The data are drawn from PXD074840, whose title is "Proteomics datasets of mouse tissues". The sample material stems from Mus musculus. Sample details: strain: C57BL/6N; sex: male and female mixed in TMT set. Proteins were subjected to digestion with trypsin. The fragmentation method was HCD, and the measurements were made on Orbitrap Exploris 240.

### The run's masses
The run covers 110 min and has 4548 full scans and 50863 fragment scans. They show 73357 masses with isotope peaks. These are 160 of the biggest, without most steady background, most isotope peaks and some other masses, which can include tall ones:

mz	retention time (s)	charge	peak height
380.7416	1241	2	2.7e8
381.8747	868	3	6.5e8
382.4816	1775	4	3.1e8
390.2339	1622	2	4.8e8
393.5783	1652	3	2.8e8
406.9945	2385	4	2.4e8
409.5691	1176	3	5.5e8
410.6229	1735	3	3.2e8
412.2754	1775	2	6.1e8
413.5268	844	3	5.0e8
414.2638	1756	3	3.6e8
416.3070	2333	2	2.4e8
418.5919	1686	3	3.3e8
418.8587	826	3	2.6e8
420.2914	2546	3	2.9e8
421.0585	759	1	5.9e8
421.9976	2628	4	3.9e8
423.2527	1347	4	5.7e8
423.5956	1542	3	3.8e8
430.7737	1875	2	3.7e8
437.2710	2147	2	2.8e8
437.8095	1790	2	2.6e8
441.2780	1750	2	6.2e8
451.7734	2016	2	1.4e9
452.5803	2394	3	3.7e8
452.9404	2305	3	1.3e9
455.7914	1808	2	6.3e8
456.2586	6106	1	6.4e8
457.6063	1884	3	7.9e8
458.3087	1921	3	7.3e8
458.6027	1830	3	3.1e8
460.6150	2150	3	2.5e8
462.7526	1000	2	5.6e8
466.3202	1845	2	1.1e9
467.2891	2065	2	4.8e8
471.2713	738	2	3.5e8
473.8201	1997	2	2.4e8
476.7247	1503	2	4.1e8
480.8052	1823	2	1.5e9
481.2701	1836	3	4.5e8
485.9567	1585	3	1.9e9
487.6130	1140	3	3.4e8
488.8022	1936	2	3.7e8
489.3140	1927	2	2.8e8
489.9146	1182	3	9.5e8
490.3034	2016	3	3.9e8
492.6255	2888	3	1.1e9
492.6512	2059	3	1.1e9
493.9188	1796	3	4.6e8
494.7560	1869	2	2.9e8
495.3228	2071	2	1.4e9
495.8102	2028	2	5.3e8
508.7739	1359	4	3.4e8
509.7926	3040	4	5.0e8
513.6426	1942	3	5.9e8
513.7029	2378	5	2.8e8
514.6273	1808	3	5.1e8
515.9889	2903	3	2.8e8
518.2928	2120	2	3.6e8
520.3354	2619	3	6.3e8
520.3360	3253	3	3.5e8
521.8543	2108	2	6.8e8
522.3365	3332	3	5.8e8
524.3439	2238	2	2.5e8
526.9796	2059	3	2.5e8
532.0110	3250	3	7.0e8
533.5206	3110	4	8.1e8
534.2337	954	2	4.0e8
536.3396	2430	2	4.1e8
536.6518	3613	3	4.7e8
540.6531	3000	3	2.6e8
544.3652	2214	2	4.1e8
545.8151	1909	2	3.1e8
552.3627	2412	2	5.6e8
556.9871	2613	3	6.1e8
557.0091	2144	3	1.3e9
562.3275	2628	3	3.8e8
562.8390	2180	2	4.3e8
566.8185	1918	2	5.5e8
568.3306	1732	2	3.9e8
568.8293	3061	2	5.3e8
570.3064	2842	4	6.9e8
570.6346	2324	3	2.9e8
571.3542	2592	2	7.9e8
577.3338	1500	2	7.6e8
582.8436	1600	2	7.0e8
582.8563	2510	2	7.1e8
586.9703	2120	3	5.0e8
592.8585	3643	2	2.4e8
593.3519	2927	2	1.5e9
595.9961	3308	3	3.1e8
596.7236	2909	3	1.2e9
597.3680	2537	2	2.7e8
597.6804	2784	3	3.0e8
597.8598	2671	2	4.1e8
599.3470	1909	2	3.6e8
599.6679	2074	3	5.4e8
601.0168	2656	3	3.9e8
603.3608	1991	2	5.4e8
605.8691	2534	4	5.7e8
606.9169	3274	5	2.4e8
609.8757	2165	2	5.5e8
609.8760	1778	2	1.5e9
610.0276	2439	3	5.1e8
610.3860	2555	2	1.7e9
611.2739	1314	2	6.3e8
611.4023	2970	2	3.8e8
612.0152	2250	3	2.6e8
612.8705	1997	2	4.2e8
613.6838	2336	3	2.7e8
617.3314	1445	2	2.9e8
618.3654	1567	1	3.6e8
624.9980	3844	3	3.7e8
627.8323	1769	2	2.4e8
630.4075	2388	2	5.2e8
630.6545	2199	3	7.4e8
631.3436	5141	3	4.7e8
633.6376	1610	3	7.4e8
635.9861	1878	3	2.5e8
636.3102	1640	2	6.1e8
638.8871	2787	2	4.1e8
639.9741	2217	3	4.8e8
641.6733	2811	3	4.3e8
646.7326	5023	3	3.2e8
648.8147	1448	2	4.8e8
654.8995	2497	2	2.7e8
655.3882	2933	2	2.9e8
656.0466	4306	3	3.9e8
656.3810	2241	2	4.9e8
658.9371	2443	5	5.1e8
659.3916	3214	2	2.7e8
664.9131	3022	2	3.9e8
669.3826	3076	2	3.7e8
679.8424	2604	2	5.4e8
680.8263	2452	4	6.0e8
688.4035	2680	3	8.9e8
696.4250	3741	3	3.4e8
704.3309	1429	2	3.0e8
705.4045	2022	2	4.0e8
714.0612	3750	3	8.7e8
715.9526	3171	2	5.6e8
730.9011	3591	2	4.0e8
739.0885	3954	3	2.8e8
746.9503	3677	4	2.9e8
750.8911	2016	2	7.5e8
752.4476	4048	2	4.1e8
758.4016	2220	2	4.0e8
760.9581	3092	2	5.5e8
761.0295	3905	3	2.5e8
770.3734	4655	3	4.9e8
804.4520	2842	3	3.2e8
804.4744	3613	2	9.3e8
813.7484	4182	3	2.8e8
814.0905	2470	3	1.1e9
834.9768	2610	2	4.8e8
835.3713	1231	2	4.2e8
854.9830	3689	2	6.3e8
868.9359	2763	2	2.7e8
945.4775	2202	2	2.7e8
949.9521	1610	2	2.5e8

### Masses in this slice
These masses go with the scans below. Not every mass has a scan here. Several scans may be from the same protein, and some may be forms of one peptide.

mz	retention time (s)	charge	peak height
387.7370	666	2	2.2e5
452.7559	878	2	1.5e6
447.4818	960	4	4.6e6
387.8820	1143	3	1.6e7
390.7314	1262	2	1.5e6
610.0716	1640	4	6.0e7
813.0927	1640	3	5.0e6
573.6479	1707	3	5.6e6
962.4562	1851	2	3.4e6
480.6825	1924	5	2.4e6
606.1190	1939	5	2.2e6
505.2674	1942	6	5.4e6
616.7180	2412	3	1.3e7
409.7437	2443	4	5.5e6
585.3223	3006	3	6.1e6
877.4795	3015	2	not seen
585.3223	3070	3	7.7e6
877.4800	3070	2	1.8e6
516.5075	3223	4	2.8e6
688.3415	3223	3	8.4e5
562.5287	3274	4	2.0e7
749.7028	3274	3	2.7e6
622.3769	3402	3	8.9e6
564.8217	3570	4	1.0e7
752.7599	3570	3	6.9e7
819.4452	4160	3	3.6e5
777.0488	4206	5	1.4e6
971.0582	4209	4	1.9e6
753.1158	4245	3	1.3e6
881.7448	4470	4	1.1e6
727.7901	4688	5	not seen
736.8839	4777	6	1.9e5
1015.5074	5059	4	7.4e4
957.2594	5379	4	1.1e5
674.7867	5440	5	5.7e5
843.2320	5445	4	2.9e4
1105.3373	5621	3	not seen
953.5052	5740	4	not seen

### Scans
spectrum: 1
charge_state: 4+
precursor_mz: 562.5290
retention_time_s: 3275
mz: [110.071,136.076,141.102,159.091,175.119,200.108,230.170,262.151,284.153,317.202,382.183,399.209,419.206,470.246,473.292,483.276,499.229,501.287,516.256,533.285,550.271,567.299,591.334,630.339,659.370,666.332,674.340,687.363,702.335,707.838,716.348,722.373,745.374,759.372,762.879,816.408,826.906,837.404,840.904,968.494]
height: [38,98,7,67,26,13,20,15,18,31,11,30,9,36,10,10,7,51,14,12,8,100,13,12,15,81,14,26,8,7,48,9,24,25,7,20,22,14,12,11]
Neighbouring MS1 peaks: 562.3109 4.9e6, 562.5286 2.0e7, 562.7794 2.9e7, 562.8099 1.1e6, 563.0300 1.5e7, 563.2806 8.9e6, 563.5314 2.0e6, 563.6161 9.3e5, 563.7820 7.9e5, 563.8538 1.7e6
Match: [+229.1629]-SPSWEPFRDWYPAHSR, 0.99
Protein: Heat shock protein beta-1 (Hspb1, P14602)
Identified fragments: 175.119 -> y1; 262.151 -> y2; 399.209 -> y3; 200.108 -> y3++; 470.246 -> y4; 567.299 -> y5; 284.153 -> y5++; 716.348 -> y11++; 317.202 -> b1; 501.287 -> b3; 687.363 -> b4; 816.408 -> b5; 666.332 -> b9++; 759.372 -> b10++; 840.904 -> b11++; 382.183 -> y3-NH3; 550.271 -> y5-NH3; 707.838 -> y11-NH3++; 483.276 -> b3-H2O; 473.292 -> a3; 659.370 -> a4; 419.206 -> internal FRD; 516.256 -> internal PFRD; 702.335 -> internal PFRDW; 110.071 -> H immonium; 136.076 -> Y immonium; 159.091 -> W immonium; 230.170 -> intact tag

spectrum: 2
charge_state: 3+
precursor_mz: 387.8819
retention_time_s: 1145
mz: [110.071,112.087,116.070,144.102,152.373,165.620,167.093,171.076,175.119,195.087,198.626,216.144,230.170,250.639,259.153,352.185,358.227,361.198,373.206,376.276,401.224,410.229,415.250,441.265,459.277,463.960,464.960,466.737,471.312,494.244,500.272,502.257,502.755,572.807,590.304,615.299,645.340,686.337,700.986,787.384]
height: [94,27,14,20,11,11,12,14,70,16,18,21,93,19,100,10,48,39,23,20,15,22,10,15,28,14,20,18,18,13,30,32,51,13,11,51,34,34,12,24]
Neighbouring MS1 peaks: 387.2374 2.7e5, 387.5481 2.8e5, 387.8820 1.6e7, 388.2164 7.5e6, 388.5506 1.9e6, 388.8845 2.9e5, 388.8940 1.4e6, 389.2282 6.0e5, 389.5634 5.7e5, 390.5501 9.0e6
Match: [+229.1629]-QTADRWR, 0.98
Protein: Heat shock protein beta-1 (Hspb1, P14602)
Identified fragments: 175.119 -> y1; 361.198 -> y2; 259.153 -> y3++; 352.185 -> y5++; 358.227 -> b1; 459.277 -> b2; 645.340 -> b4; 401.224 -> b5++; 500.272 -> y3-NH3; 250.639 -> y3-NH3++; 615.299 -> y4-NH3; 686.337 -> y5-NH3; 787.384 -> y6-NH3; 441.265 -> b2-H2O; 112.087 -> R-NH3 immonium; 230.170 -> intact tag

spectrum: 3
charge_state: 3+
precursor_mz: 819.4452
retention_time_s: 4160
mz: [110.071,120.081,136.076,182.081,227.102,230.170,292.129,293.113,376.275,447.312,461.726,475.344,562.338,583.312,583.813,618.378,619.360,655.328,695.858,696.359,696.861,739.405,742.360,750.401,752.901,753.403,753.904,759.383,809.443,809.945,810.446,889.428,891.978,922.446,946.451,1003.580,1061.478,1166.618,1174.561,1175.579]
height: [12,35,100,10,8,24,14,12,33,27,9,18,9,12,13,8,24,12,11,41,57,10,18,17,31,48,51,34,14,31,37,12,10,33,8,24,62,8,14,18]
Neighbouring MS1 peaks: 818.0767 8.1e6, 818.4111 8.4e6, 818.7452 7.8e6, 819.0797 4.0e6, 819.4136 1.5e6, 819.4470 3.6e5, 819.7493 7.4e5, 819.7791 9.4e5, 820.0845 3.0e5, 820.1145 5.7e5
Match: [+229.1629]-QSNAEYLASLFPAC[+57.0215]TVVK[+229.1629], 0.90
Protein: Metalloreductase STEAP3 (Steap3, Q8CI59)
Identified fragments: 376.275 -> y1; 475.344 -> y2; 1003.580 -> y7; 759.383 -> b5; 922.446 -> b6; 742.360 -> b5-NH3; 1175.579 -> b9-H2O; 120.081 -> F immonium; 136.076 -> Y immonium; 230.170 -> intact tag
Probably co-isolated: [+229.1629]-YFDSFGDLSSASAIM[+15.9949]GNAK[+229.1629]/3 at m/z 819.08, with 447.312 -> y2; 618.378 -> y4; 655.328 -> b3; 889.428 -> b5; 946.451 -> b6; 1061.478 -> b7; 1174.561 -> b8

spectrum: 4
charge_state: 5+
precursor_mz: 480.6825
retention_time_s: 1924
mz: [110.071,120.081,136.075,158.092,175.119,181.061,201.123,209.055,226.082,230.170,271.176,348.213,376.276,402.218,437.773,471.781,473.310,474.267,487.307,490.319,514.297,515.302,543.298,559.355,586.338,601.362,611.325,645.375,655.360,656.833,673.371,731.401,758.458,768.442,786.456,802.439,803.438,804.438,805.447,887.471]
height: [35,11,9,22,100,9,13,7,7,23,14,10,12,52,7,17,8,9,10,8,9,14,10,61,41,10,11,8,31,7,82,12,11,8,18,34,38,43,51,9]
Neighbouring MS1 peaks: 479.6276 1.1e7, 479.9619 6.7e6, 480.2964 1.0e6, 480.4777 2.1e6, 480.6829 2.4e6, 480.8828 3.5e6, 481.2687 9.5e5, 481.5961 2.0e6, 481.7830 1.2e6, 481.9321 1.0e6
Match: [+229.1629]-TK[+229.1629]EGVVEITGK[+229.1629]HEER, 0.90
Protein: Heat shock protein beta-1 (Hspb1, P14602)
Identified fragments: 175.119 -> y1; 543.298 -> y7++; 437.773 -> b4++; 487.307 -> b5++; 601.362 -> b7++; 158.092 -> y1-NH3; 655.360 -> y9-H2O++; 110.071 -> H immonium; 230.170 -> intact tag

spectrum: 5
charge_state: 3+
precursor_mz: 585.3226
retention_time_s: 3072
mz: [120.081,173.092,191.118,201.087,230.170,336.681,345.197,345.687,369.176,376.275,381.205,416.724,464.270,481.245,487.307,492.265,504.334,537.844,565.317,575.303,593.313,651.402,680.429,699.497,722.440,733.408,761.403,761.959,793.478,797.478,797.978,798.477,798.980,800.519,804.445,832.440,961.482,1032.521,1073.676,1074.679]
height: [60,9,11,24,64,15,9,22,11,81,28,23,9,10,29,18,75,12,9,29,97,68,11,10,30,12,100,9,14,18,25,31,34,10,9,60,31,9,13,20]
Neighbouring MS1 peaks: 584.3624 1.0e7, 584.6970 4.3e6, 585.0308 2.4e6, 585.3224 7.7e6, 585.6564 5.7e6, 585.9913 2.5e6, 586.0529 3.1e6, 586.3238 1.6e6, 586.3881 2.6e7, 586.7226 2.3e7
Match: [+229.1629]-DFTPAAQ[+0.9840]AAFQK[+229.1629], 0.99
Protein: Beta-globin (Hbb-bs, A8DUK4) (or a close relative)
Identified fragments: 376.275 -> y1; 504.334 -> y2; 651.402 -> y3; 722.440 -> y4; 793.478 -> y5; 345.197 -> b1; 492.265 -> b2; 593.313 -> b3; 761.403 -> b5; 832.440 -> b6; 961.482 -> b7; 1032.521 -> b8; 487.307 -> y2-NH3; 575.303 -> b3-H2O; 464.270 -> a2; 565.317 -> a3; 733.408 -> a5; 804.445 -> a6; 173.092 -> internal AQ[+0.9840]-CO; 201.087 -> internal AQ[+0.9840]; 369.176 -> internal PAAQ[+0.9840]; 120.081 -> F immonium; 230.170 -> intact tag

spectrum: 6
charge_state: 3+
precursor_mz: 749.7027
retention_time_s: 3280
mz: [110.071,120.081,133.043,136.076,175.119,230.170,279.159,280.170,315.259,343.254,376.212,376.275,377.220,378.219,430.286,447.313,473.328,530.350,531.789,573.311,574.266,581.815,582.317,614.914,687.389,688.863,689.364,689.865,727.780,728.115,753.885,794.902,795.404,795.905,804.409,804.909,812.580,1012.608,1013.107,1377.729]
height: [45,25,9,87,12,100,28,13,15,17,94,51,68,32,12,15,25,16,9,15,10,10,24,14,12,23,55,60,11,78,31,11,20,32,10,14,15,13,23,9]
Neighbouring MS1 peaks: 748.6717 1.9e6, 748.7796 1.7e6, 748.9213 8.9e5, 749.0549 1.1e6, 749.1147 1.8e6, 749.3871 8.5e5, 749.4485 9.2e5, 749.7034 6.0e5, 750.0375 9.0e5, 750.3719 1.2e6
Match: [+229.1629]-SPSWEPFRDWYPAHSR, 0.60
Protein: Heat shock protein beta-1 (Hspb1, P14602), if the peptide is right
Identified fragments: 175.119 -> y1; 110.071 -> H immonium; 120.081 -> F immonium; 136.076 -> Y immonium; 230.170 -> intact tag

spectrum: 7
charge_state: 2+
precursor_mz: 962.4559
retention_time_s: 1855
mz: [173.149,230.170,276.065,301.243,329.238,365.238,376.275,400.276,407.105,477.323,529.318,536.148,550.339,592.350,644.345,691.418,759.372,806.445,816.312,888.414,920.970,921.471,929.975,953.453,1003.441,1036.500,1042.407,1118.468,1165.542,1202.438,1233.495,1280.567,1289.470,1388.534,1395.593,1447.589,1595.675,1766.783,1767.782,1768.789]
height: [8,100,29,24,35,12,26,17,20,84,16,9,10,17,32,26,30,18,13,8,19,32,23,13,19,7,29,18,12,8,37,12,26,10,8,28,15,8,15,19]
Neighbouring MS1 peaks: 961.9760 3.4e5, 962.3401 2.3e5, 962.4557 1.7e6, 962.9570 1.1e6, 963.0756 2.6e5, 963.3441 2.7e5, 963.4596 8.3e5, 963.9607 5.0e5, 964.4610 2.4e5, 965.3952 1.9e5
Match: [+229.1629]-VAEDDEDDDVDTK[+229.1629], 0.99
Protein: Prothymosin alpha (Ptma, P26350)
Identified fragments: 376.275 -> y1; 477.323 -> y2; 592.350 -> y3; 691.418 -> y4; 806.445 -> y5; 921.471 -> y6; 1036.500 -> y7; 1165.542 -> y8; 1280.567 -> y9; 1395.593 -> y10; 1595.675 -> y12; 329.238 -> b1; 400.276 -> b2; 529.318 -> b3; 644.345 -> b4; 759.372 -> b5; 888.414 -> b6; 1003.441 -> b7; 1118.468 -> b8; 1233.495 -> b9; 1447.589 -> b11; 301.243 -> a1; 953.453 -> precursor-H2O++; 230.170 -> intact tag

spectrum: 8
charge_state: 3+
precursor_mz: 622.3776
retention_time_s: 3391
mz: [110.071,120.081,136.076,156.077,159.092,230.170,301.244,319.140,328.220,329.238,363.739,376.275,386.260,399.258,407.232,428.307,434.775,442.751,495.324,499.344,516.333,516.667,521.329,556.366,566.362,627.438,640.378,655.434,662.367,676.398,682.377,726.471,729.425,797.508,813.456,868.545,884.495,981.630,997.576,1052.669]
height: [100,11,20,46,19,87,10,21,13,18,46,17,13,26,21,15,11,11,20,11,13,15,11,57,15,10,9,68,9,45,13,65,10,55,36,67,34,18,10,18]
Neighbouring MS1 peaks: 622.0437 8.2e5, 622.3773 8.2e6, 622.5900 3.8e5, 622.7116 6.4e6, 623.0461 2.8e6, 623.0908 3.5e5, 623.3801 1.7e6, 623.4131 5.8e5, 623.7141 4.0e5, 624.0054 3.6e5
Match: [+229.1629]-VVAGVAAALAHK[+229.1629]YH, 0.99
Protein: Beta-globin (Hbb-bs, A8DUK4)
Identified fragments: 156.077 -> y1; 319.140 -> y2; 676.398 -> y3; 813.456 -> y4; 407.232 -> y4++; 884.495 -> y5; 442.751 -> y5++; 997.576 -> y6; 329.238 -> b1; 428.307 -> b2; 499.344 -> b3; 556.366 -> b4; 655.434 -> b5; 726.471 -> b6; 797.508 -> b7; 868.545 -> b8; 981.630 -> b9; 1052.669 -> b10; 301.244 -> a1; 627.438 -> a5; 495.324 -> internal HK[+229.1629]; 521.329 -> internal K[+229.1629]Y; 566.362 -> internal AHK[+229.1629]; 729.425 -> internal AHK[+229.1629]Y; 110.071 -> H immonium; 136.076 -> Y immonium; 230.170 -> intact tag

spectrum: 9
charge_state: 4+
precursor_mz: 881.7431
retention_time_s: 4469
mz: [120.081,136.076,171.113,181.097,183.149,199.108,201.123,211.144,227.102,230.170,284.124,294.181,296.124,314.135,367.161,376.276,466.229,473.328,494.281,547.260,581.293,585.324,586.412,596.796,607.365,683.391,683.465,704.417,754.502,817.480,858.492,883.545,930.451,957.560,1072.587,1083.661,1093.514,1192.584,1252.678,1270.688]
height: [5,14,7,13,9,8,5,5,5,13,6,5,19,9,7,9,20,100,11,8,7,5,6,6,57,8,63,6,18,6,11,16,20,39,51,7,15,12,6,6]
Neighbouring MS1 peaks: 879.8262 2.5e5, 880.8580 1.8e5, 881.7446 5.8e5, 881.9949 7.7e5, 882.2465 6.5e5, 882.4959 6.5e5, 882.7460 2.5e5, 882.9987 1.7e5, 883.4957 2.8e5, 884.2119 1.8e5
Match: [+229.1629]-YTLPPGVDPTLVSSSLSPEGTLTVEAPLPK[+229.1629], 0.90
Protein: Heat shock protein beta-1 (Hspb1, P14602)
Identified fragments: 376.276 -> y1; 473.328 -> y2; 586.412 -> y3; 683.465 -> y4; 754.502 -> y5; 883.545 -> y6; 1083.661 -> y8; 494.281 -> b2; 607.365 -> b3; 704.417 -> b4; 858.492 -> b6; 957.560 -> b7; 1072.587 -> b8; 1270.688 -> b10; 1252.678 -> b10-H2O; 171.113 -> internal PT-CO; 181.097 -> internal PT-H2O; 183.149 -> internal LP-CO; 199.108 -> internal PT; 201.123 -> internal SL; 211.144 -> internal LP; 227.102 -> internal PE; 284.124 -> internal PEG; 296.124 -> internal DPT-H2O; 314.135 -> internal DPT; 466.229 -> internal PPGVD; 585.324 -> internal PTLVSS; 136.076 -> Y immonium; 230.170 -> intact tag

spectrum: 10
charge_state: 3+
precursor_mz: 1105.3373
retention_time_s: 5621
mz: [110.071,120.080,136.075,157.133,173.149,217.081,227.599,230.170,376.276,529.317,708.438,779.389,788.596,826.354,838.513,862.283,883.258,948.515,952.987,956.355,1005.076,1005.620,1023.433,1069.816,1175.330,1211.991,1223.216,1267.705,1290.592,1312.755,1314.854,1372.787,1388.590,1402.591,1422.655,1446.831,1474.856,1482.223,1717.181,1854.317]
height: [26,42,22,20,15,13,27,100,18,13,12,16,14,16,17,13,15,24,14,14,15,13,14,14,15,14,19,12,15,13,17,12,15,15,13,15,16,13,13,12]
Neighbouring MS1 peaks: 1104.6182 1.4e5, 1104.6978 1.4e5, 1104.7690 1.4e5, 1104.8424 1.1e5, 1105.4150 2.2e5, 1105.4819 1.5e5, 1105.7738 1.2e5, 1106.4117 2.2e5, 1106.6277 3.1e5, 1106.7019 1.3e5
Match: unidentified

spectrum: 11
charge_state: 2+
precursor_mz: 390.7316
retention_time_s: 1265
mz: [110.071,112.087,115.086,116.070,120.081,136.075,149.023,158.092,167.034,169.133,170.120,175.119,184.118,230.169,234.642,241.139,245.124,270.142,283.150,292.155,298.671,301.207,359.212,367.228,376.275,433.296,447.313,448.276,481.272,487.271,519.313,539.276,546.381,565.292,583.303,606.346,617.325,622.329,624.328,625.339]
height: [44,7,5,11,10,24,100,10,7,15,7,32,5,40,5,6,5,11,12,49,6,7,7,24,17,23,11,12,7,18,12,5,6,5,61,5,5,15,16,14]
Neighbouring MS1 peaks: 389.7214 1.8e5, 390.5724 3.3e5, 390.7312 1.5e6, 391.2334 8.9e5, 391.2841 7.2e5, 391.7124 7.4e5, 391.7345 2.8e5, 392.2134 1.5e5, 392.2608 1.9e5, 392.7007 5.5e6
Match: not identified

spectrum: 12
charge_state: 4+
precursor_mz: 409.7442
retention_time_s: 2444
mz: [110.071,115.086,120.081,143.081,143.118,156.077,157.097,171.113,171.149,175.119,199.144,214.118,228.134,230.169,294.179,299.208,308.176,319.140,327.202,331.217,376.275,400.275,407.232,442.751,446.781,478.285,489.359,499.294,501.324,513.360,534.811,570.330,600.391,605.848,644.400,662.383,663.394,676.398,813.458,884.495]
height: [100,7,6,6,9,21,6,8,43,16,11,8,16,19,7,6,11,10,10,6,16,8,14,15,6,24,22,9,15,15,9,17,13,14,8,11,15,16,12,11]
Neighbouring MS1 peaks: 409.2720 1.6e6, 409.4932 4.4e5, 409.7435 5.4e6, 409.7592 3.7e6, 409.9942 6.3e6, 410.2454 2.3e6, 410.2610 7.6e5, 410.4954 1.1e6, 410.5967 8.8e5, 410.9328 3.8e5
Against scan 8, this peptide measures about 229.16 Da lighter. Recurring here: scan 8's y1, y2, y3, y4, y4++, y5 and y5++. Moved by the same mass: scan 8's b2 to 199.144, b4 to 327.202.
Match: VVAGVAAALAHK[+229.1629]YH, 0.99
Protein: Beta-globin (Hbb-bs, A8DUK4)
Identified fragments: 156.077 -> y1; 319.140 -> y2; 676.398 -> y3; 813.458 -> y4; 407.232 -> y4++; 884.495 -> y5; 442.751 -> y5++; 499.294 -> y6++; 534.811 -> y7++; 570.330 -> y8++; 605.848 -> y9++; 199.144 -> b2; 327.202 -> b4; 171.149 -> a2; 299.208 -> a4; 115.086 -> internal AA-CO; 143.081 -> internal AA; 143.118 -> internal VA-CO; 157.097 -> internal GV; 171.113 -> internal VA; 214.118 -> internal AAA; 228.134 -> internal VAG; 110.071 -> H immonium; 230.169 -> intact tag

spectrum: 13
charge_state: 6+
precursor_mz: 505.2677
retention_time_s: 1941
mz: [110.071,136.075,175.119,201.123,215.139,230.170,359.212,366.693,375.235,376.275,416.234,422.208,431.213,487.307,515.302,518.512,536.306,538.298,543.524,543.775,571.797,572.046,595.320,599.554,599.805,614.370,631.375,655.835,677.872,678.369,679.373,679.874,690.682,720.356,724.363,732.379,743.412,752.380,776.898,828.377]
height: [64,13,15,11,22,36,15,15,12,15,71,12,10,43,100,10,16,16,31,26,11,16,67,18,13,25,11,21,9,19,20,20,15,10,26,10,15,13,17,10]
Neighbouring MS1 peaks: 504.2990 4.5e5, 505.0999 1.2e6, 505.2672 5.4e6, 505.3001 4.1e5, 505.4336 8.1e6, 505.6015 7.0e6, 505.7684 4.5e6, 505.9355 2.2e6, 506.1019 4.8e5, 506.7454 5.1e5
Match: [+229.1629]-EGVVEITGK[+229.1629]HEERQDEHGYISR, 0.99
Protein: Heat shock protein beta-1 (Hspb1, P14602)
Identified fragments: 175.119 -> y1; 375.235 -> y3; 538.298 -> y4; 595.320 -> y5; 732.379 -> y6; 366.693 -> y6++; 431.213 -> y7++; 828.377 -> y13++; 690.682 -> y15+++; 724.363 -> y16+++; 359.212 -> b1; 416.234 -> b2; 515.302 -> b3; 614.370 -> b4; 743.412 -> b5; 422.208 -> y7-H2O++; 487.307 -> a3; 201.123 -> internal IS; 215.139 -> internal IT; 110.071 -> H immonium; 136.075 -> Y immonium; 230.170 -> intact tag

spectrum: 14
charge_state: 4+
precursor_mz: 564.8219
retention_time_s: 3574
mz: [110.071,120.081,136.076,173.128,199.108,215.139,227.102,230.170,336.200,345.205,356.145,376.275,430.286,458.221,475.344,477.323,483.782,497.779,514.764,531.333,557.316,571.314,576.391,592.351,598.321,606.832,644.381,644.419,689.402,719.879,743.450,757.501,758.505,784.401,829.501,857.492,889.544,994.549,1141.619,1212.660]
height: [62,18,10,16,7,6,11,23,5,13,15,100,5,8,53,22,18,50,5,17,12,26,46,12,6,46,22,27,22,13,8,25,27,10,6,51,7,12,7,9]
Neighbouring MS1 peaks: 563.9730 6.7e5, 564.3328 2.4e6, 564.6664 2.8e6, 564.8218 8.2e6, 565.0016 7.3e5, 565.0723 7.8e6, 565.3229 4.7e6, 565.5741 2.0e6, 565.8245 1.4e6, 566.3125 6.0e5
Match: [+229.1629]-VSLDVNHFAPEELTVK[+229.1629], 0.99
Protein: Heat shock protein beta-1 (Hspb1, P14602)
Identified fragments: 376.275 -> y1; 475.344 -> y2; 576.391 -> y3; 644.381 -> b4; 743.450 -> b5; 857.492 -> b6; 994.549 -> b7; 497.779 -> b7++; 1141.619 -> b8; 571.314 -> b8++; 1212.660 -> b9; 606.832 -> b9++; 719.879 -> b11++; 784.401 -> b12++; 598.321 -> b9-NH3++; 829.501 -> a6; 199.108 -> internal PE-CO; 215.139 -> internal LT; 227.102 -> internal PE; 356.145 -> internal PEE; 110.071 -> H immonium; 120.081 -> F immonium; 230.170 -> intact tag
Probably co-isolated: [+229.1629]-SLTLLMNPDTK[+229.1629]/3 at m/z 564.33, with 430.286 -> b2; 477.323 -> y2; 531.333 -> b3; 592.351 -> y3; 644.419 -> b4; 689.402 -> y4; 757.501 -> b5

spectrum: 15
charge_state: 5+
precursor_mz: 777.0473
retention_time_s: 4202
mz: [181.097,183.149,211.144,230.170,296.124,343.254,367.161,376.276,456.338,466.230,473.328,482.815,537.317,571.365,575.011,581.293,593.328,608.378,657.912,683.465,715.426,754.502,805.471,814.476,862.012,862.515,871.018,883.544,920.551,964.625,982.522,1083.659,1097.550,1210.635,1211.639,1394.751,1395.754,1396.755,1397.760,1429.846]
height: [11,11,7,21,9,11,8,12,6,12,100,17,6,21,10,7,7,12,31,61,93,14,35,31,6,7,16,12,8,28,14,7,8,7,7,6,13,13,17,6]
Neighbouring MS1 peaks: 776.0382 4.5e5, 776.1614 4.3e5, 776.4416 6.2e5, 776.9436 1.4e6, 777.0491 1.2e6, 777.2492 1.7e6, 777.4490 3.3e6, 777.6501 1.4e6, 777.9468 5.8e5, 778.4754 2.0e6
Relative to scan 9, this peptide measures about 357.26 Da heavier. Recurring here: scan 9's y1, y2, y4, y5, y6 and y8. Shifted by that mass: scan 9's b3 to 964.625 (b4 here), b8 to 1429.846 (b9 here).
Match: [+229.1629]-K[+229.1629]YTLPPGVDPTLVSSSLSPEGTLTVEAPLPK[+229.1629], 0.90
Protein: Heat shock protein beta-1 (Hspb1, P14602)
Identified fragments: 376.276 -> y1; 473.328 -> y2; 683.465 -> y4; 754.502 -> y5; 883.544 -> y6; 1083.659 -> y8; 964.625 -> b4; 482.815 -> b4++; 608.378 -> b7++; 657.912 -> b8++; 1429.846 -> b9; 715.426 -> b9++; 814.476 -> b11++; 871.018 -> b12++; 920.551 -> b13++; 805.471 -> b11-H2O++; 862.012 -> b12-H2O++; 183.149 -> internal LP-CO; 211.144 -> internal LP; 466.230 -> internal PPGVD; 230.170 -> intact tag; 862.515 -> b12-H2O++ isotope

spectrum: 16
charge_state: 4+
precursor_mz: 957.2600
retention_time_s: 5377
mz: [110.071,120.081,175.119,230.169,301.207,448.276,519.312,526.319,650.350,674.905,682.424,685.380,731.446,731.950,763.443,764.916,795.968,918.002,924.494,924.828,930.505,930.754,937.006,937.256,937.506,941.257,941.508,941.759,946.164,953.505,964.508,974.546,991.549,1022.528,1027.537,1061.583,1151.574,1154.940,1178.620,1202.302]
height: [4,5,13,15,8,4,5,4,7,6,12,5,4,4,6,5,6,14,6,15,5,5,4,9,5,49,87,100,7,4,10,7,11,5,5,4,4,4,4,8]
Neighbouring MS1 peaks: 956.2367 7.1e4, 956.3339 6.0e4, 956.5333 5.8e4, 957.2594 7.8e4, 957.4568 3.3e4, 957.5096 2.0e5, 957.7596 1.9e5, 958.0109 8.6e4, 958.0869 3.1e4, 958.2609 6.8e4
Match: [+229.1629]-AFAMIIDK[+229.1629]LEEDISSSM[+15.9949]TNSTAASRPPVTLR, 0.99
Protein: Poly(rC)-binding protein 2 (Pcbp2, Q61990)
Identified fragments: 175.119 -> y1; 682.424 -> y6; 685.380 -> y13++; 301.207 -> b1; 448.276 -> b2; 519.312 -> b3; 650.350 -> b4; 763.443 -> b5; 991.549 -> b7; 674.905 -> b8++; 731.446 -> b9++; 795.968 -> b10++; 918.002 -> b12++; 974.546 -> b13++; 1061.583 -> b15++; 1178.620 -> b17++; 941.257 -> precursor-CH4SO++++; 120.081 -> F immonium; 230.169 -> intact tag; 731.950 -> b9++ isotope; 941.508 -> precursor-CH4SO++++ isotope; 941.759 -> precursor-CH4SO++++ 2nd isotope

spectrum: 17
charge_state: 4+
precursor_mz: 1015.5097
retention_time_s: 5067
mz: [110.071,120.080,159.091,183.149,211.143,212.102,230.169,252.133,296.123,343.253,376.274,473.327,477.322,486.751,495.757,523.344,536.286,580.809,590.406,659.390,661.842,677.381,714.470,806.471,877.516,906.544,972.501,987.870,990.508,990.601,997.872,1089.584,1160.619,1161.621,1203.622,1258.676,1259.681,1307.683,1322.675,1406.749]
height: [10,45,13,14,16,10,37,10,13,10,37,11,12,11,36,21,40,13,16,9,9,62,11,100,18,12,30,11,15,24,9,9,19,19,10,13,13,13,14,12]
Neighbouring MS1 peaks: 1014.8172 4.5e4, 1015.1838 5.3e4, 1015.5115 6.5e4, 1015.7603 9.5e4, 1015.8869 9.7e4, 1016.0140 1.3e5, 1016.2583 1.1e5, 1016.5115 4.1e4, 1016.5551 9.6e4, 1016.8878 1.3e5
Match: not identified

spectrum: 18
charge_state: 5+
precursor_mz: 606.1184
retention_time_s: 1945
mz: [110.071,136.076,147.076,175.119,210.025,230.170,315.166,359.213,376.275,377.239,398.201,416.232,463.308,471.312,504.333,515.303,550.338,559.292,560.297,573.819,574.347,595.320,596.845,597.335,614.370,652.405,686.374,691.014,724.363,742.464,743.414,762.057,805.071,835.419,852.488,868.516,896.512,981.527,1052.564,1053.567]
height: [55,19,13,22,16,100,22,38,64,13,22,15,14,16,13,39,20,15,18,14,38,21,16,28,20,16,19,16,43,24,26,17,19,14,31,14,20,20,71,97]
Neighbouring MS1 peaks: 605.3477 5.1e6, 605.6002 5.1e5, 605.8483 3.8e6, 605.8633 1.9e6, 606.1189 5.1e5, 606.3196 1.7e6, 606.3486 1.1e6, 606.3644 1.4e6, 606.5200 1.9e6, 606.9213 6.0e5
Same neutral mass as scan 13, at another charge and at about the same time. Shared peaks include that scan's b1, b2, b3, b4, b5, y1, y5 and y16+++.
Match: [+229.1629]-EGVVEITGK[+229.1629]HEERQDEHGYISR, 0.90
Protein: Heat shock protein beta-1 (Hspb1, P14602)
Identified fragments: 175.119 -> y1; 595.320 -> y5; 724.363 -> y16+++; 762.057 -> y17+++; 805.071 -> y18+++; 359.213 -> b1; 416.232 -> b2; 515.303 -> b3; 614.370 -> b4; 743.414 -> b5; 110.071 -> H immonium; 136.076 -> Y immonium; 230.170 -> intact tag

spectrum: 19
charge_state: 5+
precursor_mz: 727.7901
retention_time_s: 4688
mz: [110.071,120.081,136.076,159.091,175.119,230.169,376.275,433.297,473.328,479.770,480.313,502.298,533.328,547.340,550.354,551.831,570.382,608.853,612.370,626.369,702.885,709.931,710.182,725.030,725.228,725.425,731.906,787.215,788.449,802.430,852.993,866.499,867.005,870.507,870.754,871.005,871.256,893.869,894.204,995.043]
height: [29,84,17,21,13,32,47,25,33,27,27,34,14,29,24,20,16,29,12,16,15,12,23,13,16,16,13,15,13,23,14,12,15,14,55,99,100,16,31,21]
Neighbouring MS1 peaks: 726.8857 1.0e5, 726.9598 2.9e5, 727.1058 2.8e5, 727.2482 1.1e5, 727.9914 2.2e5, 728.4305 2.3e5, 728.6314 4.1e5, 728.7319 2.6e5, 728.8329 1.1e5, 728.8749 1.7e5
Match: unidentified

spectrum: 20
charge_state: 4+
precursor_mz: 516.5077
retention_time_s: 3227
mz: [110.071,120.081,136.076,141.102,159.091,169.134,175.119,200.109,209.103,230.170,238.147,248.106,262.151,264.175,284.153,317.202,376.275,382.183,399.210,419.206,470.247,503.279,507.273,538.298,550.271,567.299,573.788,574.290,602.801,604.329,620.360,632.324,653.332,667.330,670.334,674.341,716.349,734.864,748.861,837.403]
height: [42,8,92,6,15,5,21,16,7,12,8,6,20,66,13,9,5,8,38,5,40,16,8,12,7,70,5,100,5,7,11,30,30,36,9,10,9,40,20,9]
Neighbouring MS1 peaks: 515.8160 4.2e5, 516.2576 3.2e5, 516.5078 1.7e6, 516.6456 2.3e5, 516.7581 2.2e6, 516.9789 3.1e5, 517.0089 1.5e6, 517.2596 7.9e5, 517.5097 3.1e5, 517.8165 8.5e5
Against scan 1, the neutral mass is about 184.09 Da lighter. Recurring here: scan 1's y1, y2, y3, y3++, y4, y5, y5++ and y11++. Shifted by that mass, divided by the ion's charge: scan 1's b4 to 503.279 (b2 here), b5 to 632.324 (b3 here), b9++ to 574.290 (b7++ here), b10++ to 667.330 (b8++ here), b11++ to 748.861 (b9++ here).
Match: [+229.1629]-SWEPFRDWYPAHSR, 0.99
Protein: Heat shock protein beta-1 (Hspb1, P14602)
Identified fragments: 175.119 -> y1; 262.151 -> y2; 399.210 -> y3; 200.109 -> y3++; 470.247 -> y4; 567.299 -> y5; 284.153 -> y5++; 716.349 -> y11++; 317.202 -> b1; 503.279 -> b2; 632.324 -> b3; 574.290 -> b7++; 667.330 -> b8++; 748.861 -> b9++; 382.183 -> y3-NH3; 550.271 -> y5-NH3; 604.329 -> a3; 209.103 -> internal AH; 419.206 -> internal FRD; 110.071 -> H immonium; 120.081 -> F immonium; 136.076 -> Y immonium; 159.091 -> W immonium; 230.170 -> intact tag

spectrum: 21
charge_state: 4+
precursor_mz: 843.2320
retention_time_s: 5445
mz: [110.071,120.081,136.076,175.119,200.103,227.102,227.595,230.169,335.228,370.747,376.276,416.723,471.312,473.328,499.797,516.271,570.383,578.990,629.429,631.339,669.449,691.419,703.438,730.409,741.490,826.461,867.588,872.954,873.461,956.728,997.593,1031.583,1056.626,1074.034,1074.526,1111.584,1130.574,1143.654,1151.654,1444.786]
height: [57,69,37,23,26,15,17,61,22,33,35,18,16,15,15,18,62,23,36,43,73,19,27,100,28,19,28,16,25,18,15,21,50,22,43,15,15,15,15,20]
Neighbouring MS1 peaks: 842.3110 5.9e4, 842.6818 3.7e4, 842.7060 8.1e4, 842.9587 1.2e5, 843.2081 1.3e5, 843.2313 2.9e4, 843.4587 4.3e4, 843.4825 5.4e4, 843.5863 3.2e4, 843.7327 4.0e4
Match: [+229.1629]-DFTPAAQAAFQK[+229.1629]VVAGVAAALAHK[+229.1629]YH, 0.60
Protein: Beta-globin (Hbb-bs, A8DUK4), if the peptide is right
Identified fragments: 997.593 -> y6; 1151.654 -> b19++; 110.071 -> H immonium; 120.081 -> F immonium; 136.076 -> Y immonium; 230.169 -> intact tag

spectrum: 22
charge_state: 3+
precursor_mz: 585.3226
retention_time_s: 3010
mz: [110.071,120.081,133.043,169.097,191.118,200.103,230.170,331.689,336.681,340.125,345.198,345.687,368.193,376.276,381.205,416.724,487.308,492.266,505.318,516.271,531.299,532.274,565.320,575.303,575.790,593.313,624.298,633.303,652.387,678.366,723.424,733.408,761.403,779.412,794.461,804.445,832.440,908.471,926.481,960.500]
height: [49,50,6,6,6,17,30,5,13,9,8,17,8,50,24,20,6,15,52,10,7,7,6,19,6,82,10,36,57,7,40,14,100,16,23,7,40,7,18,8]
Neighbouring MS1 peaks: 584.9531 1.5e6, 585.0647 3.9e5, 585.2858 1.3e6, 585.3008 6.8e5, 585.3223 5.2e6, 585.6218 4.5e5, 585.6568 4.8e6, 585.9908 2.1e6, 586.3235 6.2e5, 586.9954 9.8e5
The same precursor as scan 5. A modification may sit on another residue here, which would move the fragments between the two sites. Recurring here: scan 5's b1, b2, b3, b5, b6 and y1.
Match: [+229.1629]-DFTPAAQAAFQ[+0.9840]K[+229.1629], 0.99
Protein: Beta-globin (Hbb-bs, A8DUK4) (or a close relative)
Identified fragments: 376.276 -> y1; 505.318 -> y2; 652.387 -> y3; 723.424 -> y4; 794.461 -> y5; 345.198 -> b1; 492.266 -> b2; 593.313 -> b3; 761.403 -> b5; 832.440 -> b6; 960.500 -> b7; 487.308 -> y2-H2O; 575.303 -> b3-H2O; 565.320 -> a3; 733.408 -> a5; 804.445 -> a6; 169.097 -> internal PA; 200.103 -> internal AQ; 368.193 -> internal PAAQ; 120.081 -> F immonium; 230.170 -> intact tag

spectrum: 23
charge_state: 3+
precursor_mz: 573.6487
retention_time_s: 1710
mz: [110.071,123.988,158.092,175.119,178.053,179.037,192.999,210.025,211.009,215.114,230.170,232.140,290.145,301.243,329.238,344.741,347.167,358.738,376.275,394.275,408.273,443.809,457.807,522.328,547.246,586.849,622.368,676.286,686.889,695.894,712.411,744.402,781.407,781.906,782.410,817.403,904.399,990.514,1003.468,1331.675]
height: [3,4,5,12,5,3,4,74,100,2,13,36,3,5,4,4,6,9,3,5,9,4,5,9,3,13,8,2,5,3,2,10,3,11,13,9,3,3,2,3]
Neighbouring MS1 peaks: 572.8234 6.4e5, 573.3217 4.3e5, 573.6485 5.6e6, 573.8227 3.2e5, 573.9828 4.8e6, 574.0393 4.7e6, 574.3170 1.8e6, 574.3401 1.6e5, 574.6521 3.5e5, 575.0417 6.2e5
Match: [+229.1629]-K[+229.1629]EVVEEAEN[+0.9840]GR, 0.99
Protein: Prothymosin alpha (Ptma, P26350)
Identified fragments: 175.119 -> y1; 232.140 -> y2; 347.167 -> y3; 547.246 -> y5; 676.286 -> y6; 904.399 -> y8; 1003.468 -> y9; 358.738 -> b2++; 408.273 -> b3++; 457.807 -> b4++; 522.328 -> b5++; 586.849 -> b6++; 622.368 -> b7++; 686.889 -> b8++; 744.402 -> b9++; 158.092 -> y1-NH3; 215.114 -> y2-NH3; 230.170 -> intact tag

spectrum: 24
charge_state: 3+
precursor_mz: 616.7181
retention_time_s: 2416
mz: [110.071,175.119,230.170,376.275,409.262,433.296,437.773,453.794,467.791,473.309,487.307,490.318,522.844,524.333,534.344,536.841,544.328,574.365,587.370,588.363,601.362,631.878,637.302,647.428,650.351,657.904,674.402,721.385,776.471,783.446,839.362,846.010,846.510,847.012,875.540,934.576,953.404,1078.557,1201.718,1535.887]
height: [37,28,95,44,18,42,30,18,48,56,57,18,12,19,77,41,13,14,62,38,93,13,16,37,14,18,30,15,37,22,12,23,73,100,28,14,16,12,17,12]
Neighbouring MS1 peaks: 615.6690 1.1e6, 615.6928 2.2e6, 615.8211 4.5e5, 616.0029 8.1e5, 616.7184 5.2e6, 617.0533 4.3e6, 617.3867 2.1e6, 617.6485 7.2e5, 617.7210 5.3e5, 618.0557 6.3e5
Compared with scan 4, this peptide measures about 551.24 Da lighter. Recurring here: that scan's b4++, b5++ and b7++.
Match: [+229.1629]-TK[+229.1629]EGVVEITGK[+229.1629], 0.99
Protein: Heat shock protein beta-1 (Hspb1, P14602)
Identified fragments: 376.275 -> y1; 433.296 -> y2; 534.344 -> y3; 647.428 -> y4; 776.471 -> y5; 875.540 -> y6; 409.262 -> b3++; 437.773 -> b4++; 487.307 -> b5++; 536.841 -> b6++; 1201.718 -> b7; 601.362 -> b7++; 657.904 -> b8++; 544.328 -> internal K[+229.1629]EG; 230.170 -> intact tag

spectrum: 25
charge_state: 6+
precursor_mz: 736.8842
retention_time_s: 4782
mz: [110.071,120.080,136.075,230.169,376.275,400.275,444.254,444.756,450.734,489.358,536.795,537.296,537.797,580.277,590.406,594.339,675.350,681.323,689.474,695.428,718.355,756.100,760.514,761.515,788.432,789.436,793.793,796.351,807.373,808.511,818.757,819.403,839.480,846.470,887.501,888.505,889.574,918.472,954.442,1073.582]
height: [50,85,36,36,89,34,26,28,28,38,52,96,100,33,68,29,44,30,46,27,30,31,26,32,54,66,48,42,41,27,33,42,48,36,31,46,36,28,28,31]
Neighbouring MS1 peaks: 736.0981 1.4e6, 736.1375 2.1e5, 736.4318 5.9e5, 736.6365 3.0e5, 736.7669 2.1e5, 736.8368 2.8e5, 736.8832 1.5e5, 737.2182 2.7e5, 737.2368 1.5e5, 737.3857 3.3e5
Match: [+229.1629]-AGSSADTVYDVVVSGGGLVGSAMAC[+57.0215]ALGHDIHFHDK[+229.1629]K[+229.1629], 0.60
Protein: Ubiquinone biosynthesis monooxygenase COQ6, mitochondrial (Coq6, Q8R1S0), if the peptide is right
Identified fragments: 376.275 -> y1; 846.470 -> y10++; 718.355 -> b6; 819.403 -> b7; 918.472 -> b8; 110.071 -> H immonium; 120.080 -> F immonium; 136.075 -> Y immonium; 230.169 -> intact tag

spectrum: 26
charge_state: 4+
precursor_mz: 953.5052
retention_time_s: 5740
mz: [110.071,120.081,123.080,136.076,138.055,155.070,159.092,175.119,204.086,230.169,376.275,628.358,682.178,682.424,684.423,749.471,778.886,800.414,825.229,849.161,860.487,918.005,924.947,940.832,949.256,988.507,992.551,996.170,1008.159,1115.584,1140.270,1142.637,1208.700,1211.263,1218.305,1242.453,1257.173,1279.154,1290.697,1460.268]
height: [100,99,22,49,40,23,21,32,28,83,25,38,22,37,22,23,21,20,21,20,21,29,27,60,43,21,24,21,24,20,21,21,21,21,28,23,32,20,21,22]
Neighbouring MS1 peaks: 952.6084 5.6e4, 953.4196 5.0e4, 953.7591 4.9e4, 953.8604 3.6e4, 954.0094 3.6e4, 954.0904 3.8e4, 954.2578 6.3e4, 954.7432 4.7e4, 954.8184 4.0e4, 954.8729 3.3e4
Against scan 16, this peptide measures about 15.02 Da lighter. The peaks in common include scan 16's b12++, y1 and y6.
Match: [+229.1629]-AFAMIIDK[+229.1629]LEEDISSSMTN[+0.9840]STAASRPPVTLR, 0.55
Protein: Poly(rC)-binding protein 2 (Pcbp2, Q61990), if the peptide is right
Identified fragments: 175.119 -> y1; 682.424 -> y6; 628.358 -> y12++; 940.832 -> y24+++; 860.487 -> b11++; 918.005 -> b12++; 949.256 -> precursor-NH3++++; 120.081 -> F immonium; 230.169 -> intact tag

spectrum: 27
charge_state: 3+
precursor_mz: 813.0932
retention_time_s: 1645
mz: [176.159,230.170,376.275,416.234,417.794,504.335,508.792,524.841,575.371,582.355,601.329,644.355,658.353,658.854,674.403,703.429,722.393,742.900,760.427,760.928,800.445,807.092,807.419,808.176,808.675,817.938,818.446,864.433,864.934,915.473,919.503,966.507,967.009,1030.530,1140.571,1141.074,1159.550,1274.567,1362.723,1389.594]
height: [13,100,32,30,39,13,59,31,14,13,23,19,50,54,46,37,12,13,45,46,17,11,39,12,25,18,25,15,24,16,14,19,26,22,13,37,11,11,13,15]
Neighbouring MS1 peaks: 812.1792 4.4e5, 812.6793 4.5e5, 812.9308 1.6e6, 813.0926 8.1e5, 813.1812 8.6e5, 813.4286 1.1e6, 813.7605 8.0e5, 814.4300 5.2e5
Match: [+229.1629]-RVAEDDEDDDVDTK[+229.1629]K[+229.1629], 0.99
Protein: Prothymosin alpha (Ptma, P26350)
Identified fragments: 376.275 -> y1; 417.794 -> y3++; 524.841 -> y5++; 582.355 -> y6++; 800.445 -> b5; 915.473 -> b6; 1159.550 -> b8; 1274.567 -> b9; 1389.594 -> b10; 807.092 -> precursor-H2O+++; 807.419 -> precursor-NH3+++; 230.170 -> intact tag

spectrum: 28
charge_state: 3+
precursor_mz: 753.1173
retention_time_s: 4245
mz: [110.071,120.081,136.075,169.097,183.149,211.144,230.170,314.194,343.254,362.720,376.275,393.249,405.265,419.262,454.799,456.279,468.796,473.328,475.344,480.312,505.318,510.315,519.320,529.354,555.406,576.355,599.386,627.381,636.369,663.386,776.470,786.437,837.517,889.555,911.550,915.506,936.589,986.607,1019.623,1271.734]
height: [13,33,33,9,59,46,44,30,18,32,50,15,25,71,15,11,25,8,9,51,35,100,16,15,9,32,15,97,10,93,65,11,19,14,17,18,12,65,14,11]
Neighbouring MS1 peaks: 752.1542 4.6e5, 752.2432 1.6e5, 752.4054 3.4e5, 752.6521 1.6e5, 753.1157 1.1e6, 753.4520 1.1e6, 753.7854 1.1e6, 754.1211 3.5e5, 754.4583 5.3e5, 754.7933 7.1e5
Match: [+229.1629]-IHFPLVTYAPIISAEK[+229.1629], 0.99
Protein: Tubulin alpha-8 chain (Tuba8, Q9JJZ2)
Identified fragments: 376.275 -> y1; 505.318 -> y2; 576.355 -> y3; 663.386 -> y4; 776.470 -> y5; 889.555 -> y6; 986.607 -> y7; 343.254 -> b1; 480.312 -> b2; 627.381 -> b3; 314.194 -> b3++; 362.720 -> b4++; 837.517 -> b5; 419.262 -> b5++; 936.589 -> b6; 468.796 -> b6++; 519.320 -> b7++; 1271.734 -> b9; 636.369 -> b9++; 1019.623 -> b7-H2O; 510.315 -> b7-H2O++; 599.386 -> a3; 169.097 -> internal AP; 183.149 -> internal PL-CO; 211.144 -> internal PL; 110.071 -> H immonium; 120.081 -> F immonium; 136.075 -> Y immonium; 230.170 -> intact tag

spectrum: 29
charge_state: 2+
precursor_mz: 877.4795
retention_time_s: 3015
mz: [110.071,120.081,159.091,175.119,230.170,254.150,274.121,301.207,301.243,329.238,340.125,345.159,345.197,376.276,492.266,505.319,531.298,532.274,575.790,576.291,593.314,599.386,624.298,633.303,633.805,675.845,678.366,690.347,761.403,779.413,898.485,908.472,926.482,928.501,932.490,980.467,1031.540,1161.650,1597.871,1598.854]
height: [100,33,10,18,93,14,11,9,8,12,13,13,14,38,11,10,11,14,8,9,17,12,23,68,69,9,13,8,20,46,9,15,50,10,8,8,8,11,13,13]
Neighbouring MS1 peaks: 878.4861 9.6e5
Same neutral mass as scan 5, in a different charge state. A modification may sit on another residue here, which would move the fragments between the two sites. The peaks in common include that scan's b1, b2, b3, b5 and y1.
Match: [+229.1629]-DFTPAAQAAFQ[+0.9840]K[+229.1629], 0.99
Protein: Beta-globin (Hbb-bs, A8DUK4) (or a close relative)
Identified fragments: 376.276 -> y1; 505.319 -> y2; 1161.650 -> y9; 345.197 -> b1; 492.266 -> b2; 593.314 -> b3; 761.403 -> b5; 1031.540 -> b8; 120.081 -> F immonium; 230.170 -> intact tag

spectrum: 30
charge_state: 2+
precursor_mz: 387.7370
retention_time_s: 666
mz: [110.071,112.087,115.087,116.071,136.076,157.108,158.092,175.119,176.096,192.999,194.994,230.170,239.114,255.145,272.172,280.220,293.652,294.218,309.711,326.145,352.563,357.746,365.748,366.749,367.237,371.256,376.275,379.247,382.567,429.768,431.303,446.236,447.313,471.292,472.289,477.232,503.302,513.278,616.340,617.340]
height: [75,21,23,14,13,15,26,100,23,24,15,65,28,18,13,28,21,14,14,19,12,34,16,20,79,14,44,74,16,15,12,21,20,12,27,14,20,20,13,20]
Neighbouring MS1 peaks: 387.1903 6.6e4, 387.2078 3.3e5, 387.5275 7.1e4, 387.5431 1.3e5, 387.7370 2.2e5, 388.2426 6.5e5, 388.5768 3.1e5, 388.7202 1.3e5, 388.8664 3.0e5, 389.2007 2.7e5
Match: none found

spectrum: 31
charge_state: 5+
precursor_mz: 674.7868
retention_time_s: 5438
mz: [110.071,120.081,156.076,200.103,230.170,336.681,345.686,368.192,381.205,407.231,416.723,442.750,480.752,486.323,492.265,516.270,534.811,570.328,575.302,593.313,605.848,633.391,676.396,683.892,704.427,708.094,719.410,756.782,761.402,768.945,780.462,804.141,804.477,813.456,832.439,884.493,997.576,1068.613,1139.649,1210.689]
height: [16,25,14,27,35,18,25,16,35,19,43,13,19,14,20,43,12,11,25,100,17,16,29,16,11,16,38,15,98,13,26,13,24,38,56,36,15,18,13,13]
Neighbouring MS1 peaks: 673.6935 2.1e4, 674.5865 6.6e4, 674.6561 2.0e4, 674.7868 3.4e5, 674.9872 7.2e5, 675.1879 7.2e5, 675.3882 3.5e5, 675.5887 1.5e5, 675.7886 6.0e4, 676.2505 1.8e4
Relative to scan 8, this peptide measures about 1504.79 Da heavier. Recurring here: scan 8's y1, y3, y4, y4++, y5, y5++ and y6.
Match: [+229.1629]-DFTPAAQAAFQK[+229.1629]VVAGVAAALAHK[+229.1629]YH, 0.99
Protein: Beta-globin (Hbb-bs, A8DUK4)
Identified fragments: 156.076 -> y1; 676.396 -> y3; 813.456 -> y4; 407.231 -> y4++; 884.493 -> y5; 442.750 -> y5++; 997.576 -> y6; 1068.613 -> y7; 534.811 -> y7++; 1139.649 -> y8; 570.328 -> y8++; 1210.689 -> y9; 605.848 -> y9++; 683.892 -> y11++; 719.410 -> y12++; 768.945 -> y13++; 756.782 -> y17+++; 780.462 -> y18+++; 804.141 -> y19+++; 492.265 -> b2; 593.313 -> b3; 761.402 -> b5; 832.439 -> b6; 575.302 -> b3-H2O; 200.103 -> internal AQ; 368.192 -> internal PAAQ; 486.323 -> internal QK[+229.1629]; 633.391 -> internal FQK[+229.1629]; 704.427 -> internal AFQK[+229.1629]; 110.071 -> H immonium; 120.081 -> F immonium; 230.170 -> intact tag; 804.477 -> y19+++ isotope

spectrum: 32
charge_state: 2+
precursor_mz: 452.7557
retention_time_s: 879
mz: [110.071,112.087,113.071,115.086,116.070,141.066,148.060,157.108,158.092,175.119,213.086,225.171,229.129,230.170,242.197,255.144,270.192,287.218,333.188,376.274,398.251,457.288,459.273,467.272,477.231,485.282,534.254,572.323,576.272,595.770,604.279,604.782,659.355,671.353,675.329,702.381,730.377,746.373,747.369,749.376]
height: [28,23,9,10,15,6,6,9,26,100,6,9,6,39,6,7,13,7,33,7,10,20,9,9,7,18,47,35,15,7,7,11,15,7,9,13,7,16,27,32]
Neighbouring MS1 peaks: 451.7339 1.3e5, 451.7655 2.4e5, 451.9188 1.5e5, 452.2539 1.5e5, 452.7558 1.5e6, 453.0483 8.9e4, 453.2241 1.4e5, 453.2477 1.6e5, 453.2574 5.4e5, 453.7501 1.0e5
Match: [+229.1629]-VGADSAR, 0.70; or [+229.1629]-GVEGSAR, 0.20
Protein: Synaptogyrin-2 (Syngr2, O55101), if the peptide is right
Identified fragments under the best match: 175.119 -> y1; 333.188 -> y3; 576.272 -> y6; 572.323 -> b4; 659.355 -> b5; 157.108 -> y1-H2O; 158.092 -> y1-NH3; 229.129 -> y2-NH3; 112.087 -> R-NH3 immonium; 230.170 -> intact tag

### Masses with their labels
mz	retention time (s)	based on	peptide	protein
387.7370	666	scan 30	no label	-
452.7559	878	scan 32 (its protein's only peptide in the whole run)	[+229.1629]-VGADSAR (uncertain)	Syngr2, if the peptide is right (rests on one peptide)
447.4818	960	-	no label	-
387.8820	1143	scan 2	[+229.1629]-QTADRWR	Hspb1
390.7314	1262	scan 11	no label	-
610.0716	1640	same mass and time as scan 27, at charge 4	[+229.1629]-RVAEDDEDDDVDTK[+229.1629]K[+229.1629]	Ptma
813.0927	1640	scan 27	[+229.1629]-RVAEDDEDDDVDTK[+229.1629]K[+229.1629]	Ptma
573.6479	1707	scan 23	[+229.1629]-K[+229.1629]EVVEEAEN[+0.9840]GR	Ptma
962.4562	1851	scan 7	[+229.1629]-VAEDDEDDDVDTK[+229.1629]	Ptma
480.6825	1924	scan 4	[+229.1629]-TK[+229.1629]EGVVEITGK[+229.1629]HEER	Hspb1
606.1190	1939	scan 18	[+229.1629]-EGVVEITGK[+229.1629]HEERQDEHGYISR	Hspb1
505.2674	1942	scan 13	[+229.1629]-EGVVEITGK[+229.1629]HEERQDEHGYISR	Hspb1
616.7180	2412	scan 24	[+229.1629]-TK[+229.1629]EGVVEITGK[+229.1629]	Hspb1
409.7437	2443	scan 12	VVAGVAAALAHK[+229.1629]YH	Hbb-bs
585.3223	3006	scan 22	[+229.1629]-DFTPAAQAAFQ[+0.9840]K[+229.1629]	Hbb-bs (or a close relative)
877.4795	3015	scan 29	[+229.1629]-DFTPAAQAAFQ[+0.9840]K[+229.1629]	Hbb-bs (or a close relative)
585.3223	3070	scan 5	[+229.1629]-DFTPAAQ[+0.9840]AAFQK[+229.1629]	Hbb-bs (or a close relative)
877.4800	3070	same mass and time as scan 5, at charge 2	[+229.1629]-DFTPAAQ[+0.9840]AAFQK[+229.1629]	Hbb-bs (or a close relative)
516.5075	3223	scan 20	[+229.1629]-SWEPFRDWYPAHSR	Hspb1
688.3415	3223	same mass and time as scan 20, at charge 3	[+229.1629]-SWEPFRDWYPAHSR	Hspb1
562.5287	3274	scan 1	[+229.1629]-SPSWEPFRDWYPAHSR	Hspb1
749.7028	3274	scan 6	[+229.1629]-SPSWEPFRDWYPAHSR (uncertain)	Hspb1, if the peptide is right
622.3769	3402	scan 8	[+229.1629]-VVAGVAAALAHK[+229.1629]YH	Hbb-bs
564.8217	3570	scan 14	[+229.1629]-VSLDVNHFAPEELTVK[+229.1629]	Hspb1
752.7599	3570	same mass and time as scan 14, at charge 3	[+229.1629]-VSLDVNHFAPEELTVK[+229.1629]	Hspb1
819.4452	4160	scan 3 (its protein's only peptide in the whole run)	[+229.1629]-QSNAEYLASLFPAC[+57.0215]TVVK[+229.1629]	Steap3 (rests on one peptide)
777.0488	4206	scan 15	[+229.1629]-K[+229.1629]YTLPPGVDPTLVSSSLSPEGTLTVEAPLPK[+229.1629]	Hspb1
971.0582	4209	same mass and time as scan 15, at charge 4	[+229.1629]-K[+229.1629]YTLPPGVDPTLVSSSLSPEGTLTVEAPLPK[+229.1629]	Hspb1
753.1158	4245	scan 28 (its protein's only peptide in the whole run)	[+229.1629]-IHFPLVTYAPIISAEK[+229.1629]	Tuba8 (rests on one peptide)
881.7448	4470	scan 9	[+229.1629]-YTLPPGVDPTLVSSSLSPEGTLTVEAPLPK[+229.1629]	Hspb1
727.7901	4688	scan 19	no label	-
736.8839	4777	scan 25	[+229.1629]-AGSSADTVYDVVVSGGGLVGSAMAC[+57.0215]ALGHDIHFHDK[+229.1629]K[+229.1629] (uncertain)	Coq6, if the peptide is right
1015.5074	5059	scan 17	no label	-
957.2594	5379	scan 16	[+229.1629]-AFAMIIDK[+229.1629]LEEDISSSM[+15.9949]TNSTAASRPPVTLR	Pcbp2
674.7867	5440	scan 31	[+229.1629]-DFTPAAQAAFQK[+229.1629]VVAGVAAALAHK[+229.1629]YH	Hbb-bs
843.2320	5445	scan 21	[+229.1629]-DFTPAAQAAFQK[+229.1629]VVAGVAAALAHK[+229.1629]YH (uncertain)	Hbb-bs, if the peptide is right
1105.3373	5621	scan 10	no label	-
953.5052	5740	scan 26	[+229.1629]-AFAMIIDK[+229.1629]LEEDISSSMTN[+0.9840]STAASRPPVTLR (uncertain)	Pcbp2, if the peptide is right

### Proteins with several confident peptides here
- Scans 1, 2, 4, 9, 13, 14, 15, 18, 20 and 24: 9 peptides of Heat shock protein beta-1 (Hspb1, P14602). These scans cover residues 13-28, 94-140 and 145-175 of its 209 residues. Scan 6 may belong here too.
- Scans 5, 8, 12, 22, 29 and 31: 3 peptides of Beta-globin (Hbb-bs, A8DUK4). These scans cover residues 122-147 of its 147 residues. 1 of the peptides could also come from a close relative. Scan 21 may belong here too.
- Scans 7, 23 and 27: 3 peptides of Prothymosin alpha (Ptma, P26350). These scans cover residues 21-31 and 90-104 of its 111 residues.